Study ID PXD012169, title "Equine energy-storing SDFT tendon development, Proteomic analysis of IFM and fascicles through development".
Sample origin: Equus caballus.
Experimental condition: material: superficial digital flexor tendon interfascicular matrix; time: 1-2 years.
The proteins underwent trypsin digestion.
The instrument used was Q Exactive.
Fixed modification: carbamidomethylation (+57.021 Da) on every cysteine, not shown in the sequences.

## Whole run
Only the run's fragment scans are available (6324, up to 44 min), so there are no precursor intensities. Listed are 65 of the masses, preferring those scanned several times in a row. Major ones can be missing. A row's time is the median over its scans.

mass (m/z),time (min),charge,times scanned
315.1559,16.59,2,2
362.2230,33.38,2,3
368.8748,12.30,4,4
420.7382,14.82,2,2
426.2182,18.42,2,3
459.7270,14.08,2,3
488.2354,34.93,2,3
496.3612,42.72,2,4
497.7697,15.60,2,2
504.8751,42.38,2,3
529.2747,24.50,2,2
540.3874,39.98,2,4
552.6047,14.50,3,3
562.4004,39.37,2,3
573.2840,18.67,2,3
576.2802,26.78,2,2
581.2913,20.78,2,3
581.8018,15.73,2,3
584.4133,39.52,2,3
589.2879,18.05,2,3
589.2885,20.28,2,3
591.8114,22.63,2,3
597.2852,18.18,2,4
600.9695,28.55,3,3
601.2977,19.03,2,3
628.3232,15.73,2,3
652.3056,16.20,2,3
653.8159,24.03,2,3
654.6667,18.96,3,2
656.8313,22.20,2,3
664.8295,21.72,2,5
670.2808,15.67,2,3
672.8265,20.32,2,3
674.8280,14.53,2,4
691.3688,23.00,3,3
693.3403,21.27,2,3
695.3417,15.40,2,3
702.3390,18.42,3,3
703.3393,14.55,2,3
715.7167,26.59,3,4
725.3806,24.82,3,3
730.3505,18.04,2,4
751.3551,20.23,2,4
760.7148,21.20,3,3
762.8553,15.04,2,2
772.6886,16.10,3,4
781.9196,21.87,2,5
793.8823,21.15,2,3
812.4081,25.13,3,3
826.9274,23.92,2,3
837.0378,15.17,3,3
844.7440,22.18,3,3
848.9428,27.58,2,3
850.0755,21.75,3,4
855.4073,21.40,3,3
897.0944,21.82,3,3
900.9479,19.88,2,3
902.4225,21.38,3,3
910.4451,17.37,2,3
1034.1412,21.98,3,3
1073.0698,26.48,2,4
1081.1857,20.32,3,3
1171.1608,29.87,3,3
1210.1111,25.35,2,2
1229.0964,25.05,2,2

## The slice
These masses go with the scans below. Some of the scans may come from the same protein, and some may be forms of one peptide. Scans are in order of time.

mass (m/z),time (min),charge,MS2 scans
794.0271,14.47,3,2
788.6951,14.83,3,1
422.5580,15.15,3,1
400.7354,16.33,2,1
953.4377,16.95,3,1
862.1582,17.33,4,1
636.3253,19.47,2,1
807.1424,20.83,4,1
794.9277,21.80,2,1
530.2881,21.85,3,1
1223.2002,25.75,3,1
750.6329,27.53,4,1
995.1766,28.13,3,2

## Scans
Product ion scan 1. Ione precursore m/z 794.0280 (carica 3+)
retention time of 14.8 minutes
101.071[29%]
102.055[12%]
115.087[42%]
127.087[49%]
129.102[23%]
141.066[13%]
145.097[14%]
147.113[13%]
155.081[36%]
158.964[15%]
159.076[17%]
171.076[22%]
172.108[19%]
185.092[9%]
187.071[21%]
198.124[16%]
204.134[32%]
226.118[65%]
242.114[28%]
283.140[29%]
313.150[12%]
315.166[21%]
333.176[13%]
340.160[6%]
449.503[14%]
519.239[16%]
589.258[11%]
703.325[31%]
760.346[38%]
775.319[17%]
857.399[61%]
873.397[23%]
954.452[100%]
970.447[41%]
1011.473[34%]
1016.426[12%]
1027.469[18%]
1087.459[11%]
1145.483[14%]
Putative peptide: no peptide assigned

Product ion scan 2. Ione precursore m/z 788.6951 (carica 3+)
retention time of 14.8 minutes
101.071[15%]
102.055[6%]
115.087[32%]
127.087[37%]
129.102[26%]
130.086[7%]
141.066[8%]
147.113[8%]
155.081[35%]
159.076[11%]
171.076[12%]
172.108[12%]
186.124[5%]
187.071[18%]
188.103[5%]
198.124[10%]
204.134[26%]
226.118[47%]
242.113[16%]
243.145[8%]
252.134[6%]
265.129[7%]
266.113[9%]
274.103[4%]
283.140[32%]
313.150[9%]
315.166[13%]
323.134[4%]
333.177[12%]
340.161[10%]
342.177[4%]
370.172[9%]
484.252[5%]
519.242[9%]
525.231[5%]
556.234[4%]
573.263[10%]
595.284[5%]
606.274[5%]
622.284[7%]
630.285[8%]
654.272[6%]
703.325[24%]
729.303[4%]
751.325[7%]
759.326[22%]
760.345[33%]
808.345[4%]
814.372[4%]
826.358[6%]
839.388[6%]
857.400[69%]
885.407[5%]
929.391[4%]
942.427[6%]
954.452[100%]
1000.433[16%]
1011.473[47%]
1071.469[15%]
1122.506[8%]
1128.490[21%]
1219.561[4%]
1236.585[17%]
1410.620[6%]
Putative peptide: GESGNKGEP[Oxidation]GAAGPQGPPGPSGEEGK (75%)
Protein: Collagen type I alpha 2 chain (COL1A2, F6RTI8), if the peptide is right
Interpreted peaks: 101.07 [immonium Q], 102.06 [immonium E], 127.09 [GP-28 internal], 129.10 [y1-18], 130.09 [y1-17], 147.11 [y1], 155.08 [GP internal], 159.08 [a2], 171.08 [P[Oxidation]G internal], 186.12 [y2-18], 187.07 [b2], 198.12 [PQ-28 internal], 204.13 [y2], 226.12 [PQ internal], 242.11 [P[Oxidation]GA internal], 243.15 [NK internal], 252.13 [GPP internal], 274.10 [b3], 283.14 [GPQ internal], 313.15 [P[Oxidation]GAA internal], 315.17 [y3-18], 333.18 [y3], 340.16 [GPQG internal], 370.17 [P[Oxidation]GAAG internal], 519.24 [y5], 525.23 [PGPSGE internal], 556.23 [b6-17], 573.26 [b6], 606.27 [y6], 630.29 [b7], 703.33 [y7], 759.33 [b8], 760.35 [y8], 839.39 [y9-18], 857.40 [y9], 929.39 [b10], 954.45 [y10], 1000.43 [b11], 1011.47 [y11], 1071.47 [b12], 1122.51 [y12-17], 1128.49 [b13], 1219.56 [y13-17], 1236.59 [y13], 1410.62 [b16]

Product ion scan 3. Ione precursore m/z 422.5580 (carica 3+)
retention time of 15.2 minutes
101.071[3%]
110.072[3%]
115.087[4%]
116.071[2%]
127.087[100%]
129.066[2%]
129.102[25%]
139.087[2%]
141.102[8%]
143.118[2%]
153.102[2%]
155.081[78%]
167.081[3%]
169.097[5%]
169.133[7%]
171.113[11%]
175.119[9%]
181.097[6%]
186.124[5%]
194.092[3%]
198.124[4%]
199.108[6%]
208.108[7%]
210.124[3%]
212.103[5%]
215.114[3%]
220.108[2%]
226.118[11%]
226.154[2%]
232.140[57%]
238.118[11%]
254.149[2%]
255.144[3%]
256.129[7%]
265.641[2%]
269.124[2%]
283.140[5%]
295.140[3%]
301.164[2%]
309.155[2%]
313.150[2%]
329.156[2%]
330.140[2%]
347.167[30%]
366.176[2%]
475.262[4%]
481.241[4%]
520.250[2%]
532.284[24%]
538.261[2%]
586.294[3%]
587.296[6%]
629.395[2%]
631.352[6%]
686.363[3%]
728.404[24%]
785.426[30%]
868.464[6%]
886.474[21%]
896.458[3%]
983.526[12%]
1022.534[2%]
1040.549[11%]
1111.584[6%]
Putative peptide: GPAGPTGPVGKDGR (99%)
Protein: Collagen type I alpha 2 chain (COL1A2, F6RTI8)
Interpreted peaks: 101.07 [AG-28 internal], 127.09 [a2], 129.07 [AG internal], 141.10 [PA-28 internal], 155.08 [b2], 169.10 [PA internal], 171.11 [PT-28 internal], 175.12 [y1], 181.10 [PT-18 internal], 186.12 [GK internal], 198.12 [a3], 199.11 [PT internal], 208.11 [b3-18], 215.11 [y2-17], 226.12 [b3], 232.14 [y2], 238.12 [GPT-18 internal], 254.15 [GPV internal], 255.14 [a4], 256.13 [GPT internal], 283.14 [b4], 313.15 [GPTG internal], 329.16 [y3-18], 330.14 [y3-17], 347.17 [y3], 475.26 [y4], 481.24 [b6], 520.25 [b7-18], 532.28 [y5], 538.26 [b7], 631.35 [y6], 728.40 [y7], 785.43 [y8], 868.46 [y9-18], 886.47 [y9], 983.53 [y10], 1022.53 [y11-18], 1040.55 [y11], 1111.58 [y12]

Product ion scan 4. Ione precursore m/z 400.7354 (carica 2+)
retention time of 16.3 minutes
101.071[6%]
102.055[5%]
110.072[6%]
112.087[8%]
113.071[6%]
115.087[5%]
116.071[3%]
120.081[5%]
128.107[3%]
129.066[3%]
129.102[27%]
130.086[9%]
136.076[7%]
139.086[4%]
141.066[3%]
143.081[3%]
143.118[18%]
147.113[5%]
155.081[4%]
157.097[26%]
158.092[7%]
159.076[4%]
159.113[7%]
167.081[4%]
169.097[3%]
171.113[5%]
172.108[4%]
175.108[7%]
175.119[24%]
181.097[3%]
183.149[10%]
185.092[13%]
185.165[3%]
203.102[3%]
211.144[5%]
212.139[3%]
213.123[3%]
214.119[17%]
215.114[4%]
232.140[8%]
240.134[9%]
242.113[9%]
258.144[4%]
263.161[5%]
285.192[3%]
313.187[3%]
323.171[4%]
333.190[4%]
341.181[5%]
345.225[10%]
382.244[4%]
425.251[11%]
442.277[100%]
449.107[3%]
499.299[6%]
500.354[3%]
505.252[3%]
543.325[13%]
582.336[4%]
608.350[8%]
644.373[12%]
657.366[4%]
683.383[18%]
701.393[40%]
Putative peptide: VGTTAVPR (98%)
Protein: Serine/threonine-protein phosphatase with EF-hands (PPEF1, A0A9L0S9S7)
Interpreted peaks: 112.09 [immonium R-17], 129.10 [a2], 139.09 [b2-18], 141.07 [GT-18 internal], 143.12 [AV-28 internal], 157.10 [b2], 158.09 [y1-17], 159.08 [GT internal], 171.11 [AV internal], 175.11 [TT-28 internal], 175.12 [y1], 185.09 [TT-18 internal], 203.10 [TT internal], 240.13 [b3-18], 258.14 [b3], 263.16 [y5-18^2], 341.18 [b4-18], 425.25 [y4-17], 442.28 [y4], 543.33 [y5], 644.37 [y6], 683.38 [y7-18], 701.39 [y7]

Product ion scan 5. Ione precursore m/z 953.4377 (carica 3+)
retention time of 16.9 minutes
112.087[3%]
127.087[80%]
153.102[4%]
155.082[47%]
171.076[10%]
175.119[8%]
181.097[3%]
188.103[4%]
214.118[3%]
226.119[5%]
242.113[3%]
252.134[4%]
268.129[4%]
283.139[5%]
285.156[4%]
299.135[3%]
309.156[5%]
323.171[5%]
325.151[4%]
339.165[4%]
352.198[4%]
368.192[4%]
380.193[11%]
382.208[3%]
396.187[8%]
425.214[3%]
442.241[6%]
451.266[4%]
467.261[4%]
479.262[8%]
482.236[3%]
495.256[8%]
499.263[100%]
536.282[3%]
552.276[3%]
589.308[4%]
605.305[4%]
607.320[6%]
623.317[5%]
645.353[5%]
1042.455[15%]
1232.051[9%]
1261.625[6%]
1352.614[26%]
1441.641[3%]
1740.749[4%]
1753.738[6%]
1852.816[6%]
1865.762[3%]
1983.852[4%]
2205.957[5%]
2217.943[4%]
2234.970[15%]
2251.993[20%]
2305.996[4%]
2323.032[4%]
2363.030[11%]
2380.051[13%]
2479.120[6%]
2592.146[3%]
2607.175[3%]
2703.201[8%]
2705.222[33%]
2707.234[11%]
Putative peptide: GPPGAVGAP[Oxidation]GVNGAP[Oxidation]GEAGRDGNP[Oxidation]GSDGPP[Oxidation]GR (35%)
Protein: Collagen type I alpha 2 chain (COL1A2, F6RTI8), if the peptide is right
Interpreted peaks: 112.09 [immonium R-17], 127.09 [a2], 155.08 [b2], 171.08 [P[Oxidation]G internal], 175.12 [y1], 214.12 [VN internal], 226.12 [PGA internal], 242.11 [GAP[Oxidation] internal], 252.13 [b3], 268.13 [GPP[Oxidation] internal], 285.16 [GAVG internal], 299.14 [y6-17^2], 309.16 [b4], 323.17 [PPGA internal], 325.15 [GPP[Oxidation]G internal], 352.20 [a5], 380.19 [b5], 382.21 [PGAVG internal], 425.21 [y4-17], 442.24 [y4], 451.27 [a6], 479.26 [b6], 482.24 [y5-17], 499.26 [y5], 536.28 [b7], 589.31 [b8-18], 607.32 [b8], 1042.46 [y11], 1352.61 [y30^2], 1441.64 [y15], 1740.75 [y18], 2234.97 [y24-17], 2251.99 [y24], 2306.00 [y25-17], 2323.03 [y25], 2363.03 [y26-17], 2380.05 [y26], 2479.12 [y27], 2607.18 [y29]

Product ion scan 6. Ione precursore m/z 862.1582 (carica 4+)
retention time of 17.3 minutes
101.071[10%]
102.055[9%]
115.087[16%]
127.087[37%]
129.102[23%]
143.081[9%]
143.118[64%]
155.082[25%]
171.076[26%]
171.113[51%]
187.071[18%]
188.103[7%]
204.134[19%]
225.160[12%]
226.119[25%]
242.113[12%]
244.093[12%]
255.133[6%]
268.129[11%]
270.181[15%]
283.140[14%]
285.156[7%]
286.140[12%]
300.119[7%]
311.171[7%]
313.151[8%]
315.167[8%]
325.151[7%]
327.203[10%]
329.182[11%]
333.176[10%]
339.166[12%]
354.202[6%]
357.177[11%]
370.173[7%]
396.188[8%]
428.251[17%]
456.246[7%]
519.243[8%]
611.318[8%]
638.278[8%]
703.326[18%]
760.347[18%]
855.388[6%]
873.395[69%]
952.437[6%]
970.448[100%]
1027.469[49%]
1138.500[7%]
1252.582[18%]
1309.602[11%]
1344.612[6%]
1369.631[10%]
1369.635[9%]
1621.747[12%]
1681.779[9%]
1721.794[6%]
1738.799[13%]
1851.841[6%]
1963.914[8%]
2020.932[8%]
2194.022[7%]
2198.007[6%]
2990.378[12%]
Putative peptide: GLVGEP[Oxidation]GPAGSKGESGNKGEP[Oxidation]GAAGPQGPP[Oxidation]GPSGEEGK (25%)
Protein: Collagen type I alpha 2 chain (COL1A2, F6RTI8), if the peptide is right
Interpreted peaks: 101.07 [immonium Q], 102.06 [immonium E], 115.09 [AA-28 internal], 127.09 [GP-28 internal], 129.10 [y1-18], 143.08 [AA internal], 143.12 [a2], 155.08 [GP internal], 171.08 [P[Oxidation]G internal], 171.11 [b2], 187.07 [GE internal], 204.13 [y2], 226.12 [PQ internal], 242.11 [P[Oxidation]GA internal], 268.13 [P[Oxidation]GP internal], 270.18 [b3], 283.14 [GPQ internal], 286.14 [VGE internal], 300.12 [GEP[Oxidation] internal], 313.15 [PAGS internal], 315.17 [y3-18], 325.15 [GPP[Oxidation]G internal], 327.20 [b4], 333.18 [y3], 339.17 [P[Oxidation]GPA internal], 370.17 [P[Oxidation]GAAG internal], 396.19 [QGPP[Oxidation] internal], 428.25 [a5], 456.25 [b5], 519.24 [y5], 703.33 [y7], 760.35 [y8], 855.39 [y9-18], 873.40 [y9], 952.44 [y10-18], 970.45 [y10], 1027.47 [y11], 1138.50 [y12-17], 1252.58 [y13], 1309.60 [y14], 1621.75 [y18], 2194.02 [b25], 2990.38 [y33]

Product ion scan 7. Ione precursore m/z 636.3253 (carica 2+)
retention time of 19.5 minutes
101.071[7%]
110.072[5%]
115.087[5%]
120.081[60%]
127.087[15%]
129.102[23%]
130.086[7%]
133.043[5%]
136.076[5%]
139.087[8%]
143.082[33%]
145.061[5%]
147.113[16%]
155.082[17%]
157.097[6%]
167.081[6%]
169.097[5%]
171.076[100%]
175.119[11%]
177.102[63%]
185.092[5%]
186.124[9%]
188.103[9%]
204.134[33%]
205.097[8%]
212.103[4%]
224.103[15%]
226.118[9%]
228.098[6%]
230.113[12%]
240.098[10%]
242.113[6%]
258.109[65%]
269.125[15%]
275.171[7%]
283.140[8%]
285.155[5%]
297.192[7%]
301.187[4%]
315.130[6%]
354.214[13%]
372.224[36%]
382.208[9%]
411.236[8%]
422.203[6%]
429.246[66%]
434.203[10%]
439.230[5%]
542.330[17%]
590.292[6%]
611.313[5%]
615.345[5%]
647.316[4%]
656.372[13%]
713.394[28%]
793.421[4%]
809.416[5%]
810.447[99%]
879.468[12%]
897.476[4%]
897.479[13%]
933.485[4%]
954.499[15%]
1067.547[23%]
Putative peptide: GFP[Oxidation]GSPGNIGPAGK (90%)
Protein: Collagen type I alpha 2 chain (COL1A2, F6RTI8)
Interpreted peaks: 120.08 [immonium F], 127.09 [PG-28 internal], 129.10 [y1-18], 130.09 [y1-17], 143.08 [P[Oxidation]G-28 internal], 145.06 [GS internal], 147.11 [y1], 155.08 [PG internal], 157.10 [SP-28 internal], 167.08 [SP-18 internal], 169.10 [PA internal], 171.08 [P[Oxidation]G internal], 177.10 [a2], 185.09 [SP internal], 186.12 [y2-18], 204.13 [y2], 205.10 [b2], 224.10 [GSP-18 internal], 226.12 [GPA internal], 240.10 [P[Oxidation]GS-18 internal], 242.11 [GSP internal], 258.11 [P[Oxidation]GS internal], 269.13 [PGN internal], 275.17 [y3], 283.14 [GPAG internal], 285.16 [GNI internal], 354.21 [y4-18], 372.22 [y4], 382.21 [PGNI internal], 429.25 [y5], 439.23 [PGNIG internal], 542.33 [y6], 656.37 [y7], 713.39 [y8], 793.42 [y9-17], 810.45 [y9], 879.47 [y10-18], 897.48 [y10], 954.50 [y11], 1067.55 [y12]

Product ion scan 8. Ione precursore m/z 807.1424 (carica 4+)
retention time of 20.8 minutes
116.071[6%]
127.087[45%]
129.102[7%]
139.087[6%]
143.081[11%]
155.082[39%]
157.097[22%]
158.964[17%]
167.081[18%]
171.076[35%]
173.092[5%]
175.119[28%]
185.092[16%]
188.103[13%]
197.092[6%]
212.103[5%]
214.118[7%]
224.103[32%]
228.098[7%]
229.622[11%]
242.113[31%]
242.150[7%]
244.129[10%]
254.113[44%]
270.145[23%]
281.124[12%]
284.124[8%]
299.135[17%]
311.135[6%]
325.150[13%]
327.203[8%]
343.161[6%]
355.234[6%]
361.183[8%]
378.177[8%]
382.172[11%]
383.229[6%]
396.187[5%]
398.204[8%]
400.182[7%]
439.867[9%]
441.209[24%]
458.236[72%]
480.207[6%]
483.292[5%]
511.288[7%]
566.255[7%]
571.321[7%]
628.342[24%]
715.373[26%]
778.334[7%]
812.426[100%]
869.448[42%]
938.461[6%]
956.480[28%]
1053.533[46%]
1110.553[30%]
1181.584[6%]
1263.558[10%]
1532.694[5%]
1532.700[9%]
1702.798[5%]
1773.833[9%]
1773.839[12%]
Putative peptide: GPSGPP[Oxidation]GPDGNKGEP[Oxidation]GVLGAP[Oxidation]GTAGPSGPSGLPGER (70%)
Protein: Collagen type I alpha 2 chain (COL1A2, F6RTI8), if the peptide is right
Interpreted peaks: 127.09 [a2], 129.10 [GV-28 internal], 143.08 [P[Oxidation]G-28 internal], 155.08 [b2], 157.10 [GV internal], 167.08 [PS-18 internal], 171.08 [P[Oxidation]G internal], 173.09 [TA internal], 175.12 [y1], 185.09 [PS internal], 214.12 [a3], 224.10 [b3-18], 229.62 [y4^2], 242.11 [b3], 242.15 [LGA internal], 270.15 [P[Oxidation]GV internal], 281.12 [b4-18], 284.12 [PGE internal], 299.14 [b4], 325.15 [GPP[Oxidation]G internal], 327.20 [GVLG internal], 343.16 [AP[Oxidation]GT internal], 361.18 [y3], 378.18 [b5-18], 383.23 [P[Oxidation]GVL internal], 396.19 [b5], 398.20 [y8-17^2], 400.18 [P[Oxidation]GTAG internal], 441.21 [y4-17], 458.24 [y4], 480.21 [PP[Oxidation]GPD internal], 511.29 [P[Oxidation]GVLGA internal], 566.26 [b7], 571.32 [y5], 628.34 [y6], 715.37 [y7], 778.33 [b9], 812.43 [y8], 869.45 [y9], 938.46 [y10-18], 956.48 [y10], 1053.53 [y11], 1110.55 [y12], 1181.58 [y13], 1263.56 [b14], 1532.70 [b17], 1702.80 [b19], 1773.84 [b20]

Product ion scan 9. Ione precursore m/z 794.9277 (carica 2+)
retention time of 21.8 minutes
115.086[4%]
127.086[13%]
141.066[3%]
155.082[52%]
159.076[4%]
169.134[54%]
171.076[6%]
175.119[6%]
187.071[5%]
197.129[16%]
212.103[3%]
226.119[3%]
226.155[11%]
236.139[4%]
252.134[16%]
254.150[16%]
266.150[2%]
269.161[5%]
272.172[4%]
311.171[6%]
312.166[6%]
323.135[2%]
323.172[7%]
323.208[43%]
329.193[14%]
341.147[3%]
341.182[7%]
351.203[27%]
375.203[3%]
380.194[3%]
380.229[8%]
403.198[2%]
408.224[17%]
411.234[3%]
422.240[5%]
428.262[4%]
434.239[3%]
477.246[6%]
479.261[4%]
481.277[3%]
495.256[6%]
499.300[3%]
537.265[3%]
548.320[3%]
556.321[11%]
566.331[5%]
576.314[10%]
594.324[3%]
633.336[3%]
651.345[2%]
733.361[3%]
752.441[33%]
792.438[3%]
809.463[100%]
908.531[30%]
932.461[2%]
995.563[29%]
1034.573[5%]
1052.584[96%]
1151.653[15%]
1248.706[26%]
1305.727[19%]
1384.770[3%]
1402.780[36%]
Putative peptide: GEPGPVGSVGPVGAVGPR (99%)
Protein: Collagen type I alpha 2 chain (COL1A2, F6RTI8)
Interpreted peaks: 127.09 [PG-28 internal], 155.08 [PG internal], 159.08 [a2], 169.13 [PV-28 internal], 175.12 [y1], 187.07 [b2], 197.13 [PV internal], 252.13 [PGP internal], 254.15 [GPV internal], 272.17 [y2], 311.17 [GPVG internal], 312.17 [y3-17], 323.14 [b4-18], 329.19 [y3], 341.15 [b4], 341.18 [PVGS internal], 351.20 [PGPV internal], 408.22 [PGPVG internal], 411.23 [y4-17], 428.26 [y4], 481.28 [PVGAVG internal], 495.26 [PGPVGS internal], 499.30 [y5], 537.27 [b6], 556.32 [y6], 752.44 [y8], 792.44 [y9-17], 809.46 [y9], 908.53 [y10], 995.56 [y11], 1034.57 [y12-18], 1052.58 [y12], 1151.65 [y13], 1248.71 [y14], 1305.73 [y15], 1384.77 [y16-18], 1402.78 [y16]

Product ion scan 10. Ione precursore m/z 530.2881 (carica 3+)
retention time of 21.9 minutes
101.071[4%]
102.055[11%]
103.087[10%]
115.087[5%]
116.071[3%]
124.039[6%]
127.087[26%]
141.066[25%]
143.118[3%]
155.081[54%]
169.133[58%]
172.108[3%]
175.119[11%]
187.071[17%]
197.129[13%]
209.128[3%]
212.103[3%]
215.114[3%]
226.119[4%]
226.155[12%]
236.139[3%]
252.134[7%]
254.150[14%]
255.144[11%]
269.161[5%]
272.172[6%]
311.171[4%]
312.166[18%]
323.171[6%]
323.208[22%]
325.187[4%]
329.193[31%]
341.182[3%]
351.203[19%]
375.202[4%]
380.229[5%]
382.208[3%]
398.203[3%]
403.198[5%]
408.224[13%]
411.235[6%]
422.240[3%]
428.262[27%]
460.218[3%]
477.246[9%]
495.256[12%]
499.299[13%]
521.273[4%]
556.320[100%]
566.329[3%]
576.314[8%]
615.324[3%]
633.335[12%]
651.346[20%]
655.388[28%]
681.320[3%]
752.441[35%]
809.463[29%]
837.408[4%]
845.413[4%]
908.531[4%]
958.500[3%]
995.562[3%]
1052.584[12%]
The same neutral mass as scan 9, at another charge and at about the same time. The peaks in common include scan 9's y4, y5, y6, y8, y9, y10, y11 and y12.
Putative peptide: GEPGPVGSVGPVGAVGPR (99%)
Protein: Collagen type I alpha 2 chain (COL1A2, F6RTI8)
Interpreted peaks: 102.06 [immonium E], 127.09 [PG-28 internal], 155.08 [PG internal], 169.13 [PV-28 internal], 175.12 [y1], 187.07 [b2], 197.13 [PV internal], 252.13 [PGP internal], 254.15 [GPV internal], 255.14 [y2-17], 272.17 [y2], 311.17 [GPVG internal], 312.17 [y3-17], 325.19 [PVGA internal], 329.19 [y3], 341.18 [PVGS internal], 351.20 [PGPV internal], 408.22 [PGPVG internal], 411.24 [y4-17], 428.26 [y4], 495.26 [PGPVGS internal], 499.30 [y5], 556.32 [y6], 655.39 [y7], 681.32 [b8], 752.44 [y8], 809.46 [y9], 837.41 [b10], 908.53 [y10], 995.56 [y11], 1052.58 [y12]

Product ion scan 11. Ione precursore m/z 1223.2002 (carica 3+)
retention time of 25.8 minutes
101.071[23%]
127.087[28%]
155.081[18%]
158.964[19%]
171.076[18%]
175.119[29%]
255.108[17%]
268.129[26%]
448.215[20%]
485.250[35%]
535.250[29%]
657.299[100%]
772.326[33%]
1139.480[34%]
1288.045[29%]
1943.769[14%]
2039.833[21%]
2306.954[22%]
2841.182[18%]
Putative peptide: unknown

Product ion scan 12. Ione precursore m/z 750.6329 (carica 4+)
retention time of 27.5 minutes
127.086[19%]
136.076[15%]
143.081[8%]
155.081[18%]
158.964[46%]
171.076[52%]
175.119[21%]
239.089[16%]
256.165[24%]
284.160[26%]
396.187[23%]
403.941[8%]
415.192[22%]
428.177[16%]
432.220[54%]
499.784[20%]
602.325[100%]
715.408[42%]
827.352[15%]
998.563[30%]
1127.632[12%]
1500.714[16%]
Putative peptide: GPSGEP[Oxidation]GTAGPP[Oxidation]GTP[Oxidation]GPQGLLGAP[Oxidation]GILGLP[Oxidation]GSR (30%)
Protein: Collagen type I alpha 2 chain (COL1A2, F6RTI8), if the peptide is right
Interpreted peaks: 127.09 [a2], 143.08 [P[Oxidation]G-28 internal], 155.08 [b2], 171.08 [P[Oxidation]G internal], 175.12 [y1], 284.16 [P[Oxidation]GI internal], 396.19 [P[Oxidation]GPQ internal], 415.19 [y4-17], 428.18 [b5], 432.22 [y4], 499.78 [y10^2], 602.33 [y6], 715.41 [y7], 827.35 [b10], 998.56 [y10]

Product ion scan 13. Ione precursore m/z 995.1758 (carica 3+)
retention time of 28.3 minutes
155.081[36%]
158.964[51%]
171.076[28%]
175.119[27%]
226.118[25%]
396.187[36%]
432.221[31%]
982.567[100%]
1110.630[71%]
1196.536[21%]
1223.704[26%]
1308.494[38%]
Putative peptide: unidentified

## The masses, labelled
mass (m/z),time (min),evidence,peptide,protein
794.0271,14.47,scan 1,unknown,-
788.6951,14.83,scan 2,GESGNKGEP[Oxidation]GAAGPQGPPGPSGEEGK (uncertain),"COL1A2, if the peptide is right"
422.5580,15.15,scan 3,GPAGPTGPVGKDGR,COL1A2
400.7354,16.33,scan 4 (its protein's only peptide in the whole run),VGTTAVPR,PPEF1 (rests on one peptide)
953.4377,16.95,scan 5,GPPGAVGAP[Oxidation]GVNGAP[Oxidation]GEAGRDGNP[Oxidation]GSDGPP[Oxidation]GR (only a guess),"COL1A2, if the peptide is right"
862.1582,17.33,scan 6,GLVGEP[Oxidation]GPAGSKGESGNKGEP[Oxidation]GAAGPQGPP[Oxidation]GPSGEEGK (only a guess),"COL1A2, if the peptide is right"
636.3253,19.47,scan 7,GFP[Oxidation]GSPGNIGPAGK,COL1A2
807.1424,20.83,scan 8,GPSGPP[Oxidation]GPDGNKGEP[Oxidation]GVLGAP[Oxidation]GTAGPSGPSGLPGER (uncertain),"COL1A2, if the peptide is right"
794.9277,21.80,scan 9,GEPGPVGSVGPVGAVGPR,COL1A2
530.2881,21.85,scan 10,GEPGPVGSVGPVGAVGPR,COL1A2
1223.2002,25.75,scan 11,unknown,-
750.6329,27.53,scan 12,GPSGEP[Oxidation]GTAGPP[Oxidation]GTP[Oxidation]GPQGLLGAP[Oxidation]GILGLP[Oxidation]GSR (only a guess),"COL1A2, if the peptide is right"
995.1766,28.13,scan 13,unknown,-

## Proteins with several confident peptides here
- Scans 3, 7, 9 and 10: 3 peptides of Collagen type I alpha 2 chain (COL1A2, F6RTI8). These scans cover residues 449-462, 977-994 and 1052-1065 of its 1364 residues. Scans 2, 5, 6, 8 and 12 may belong here too.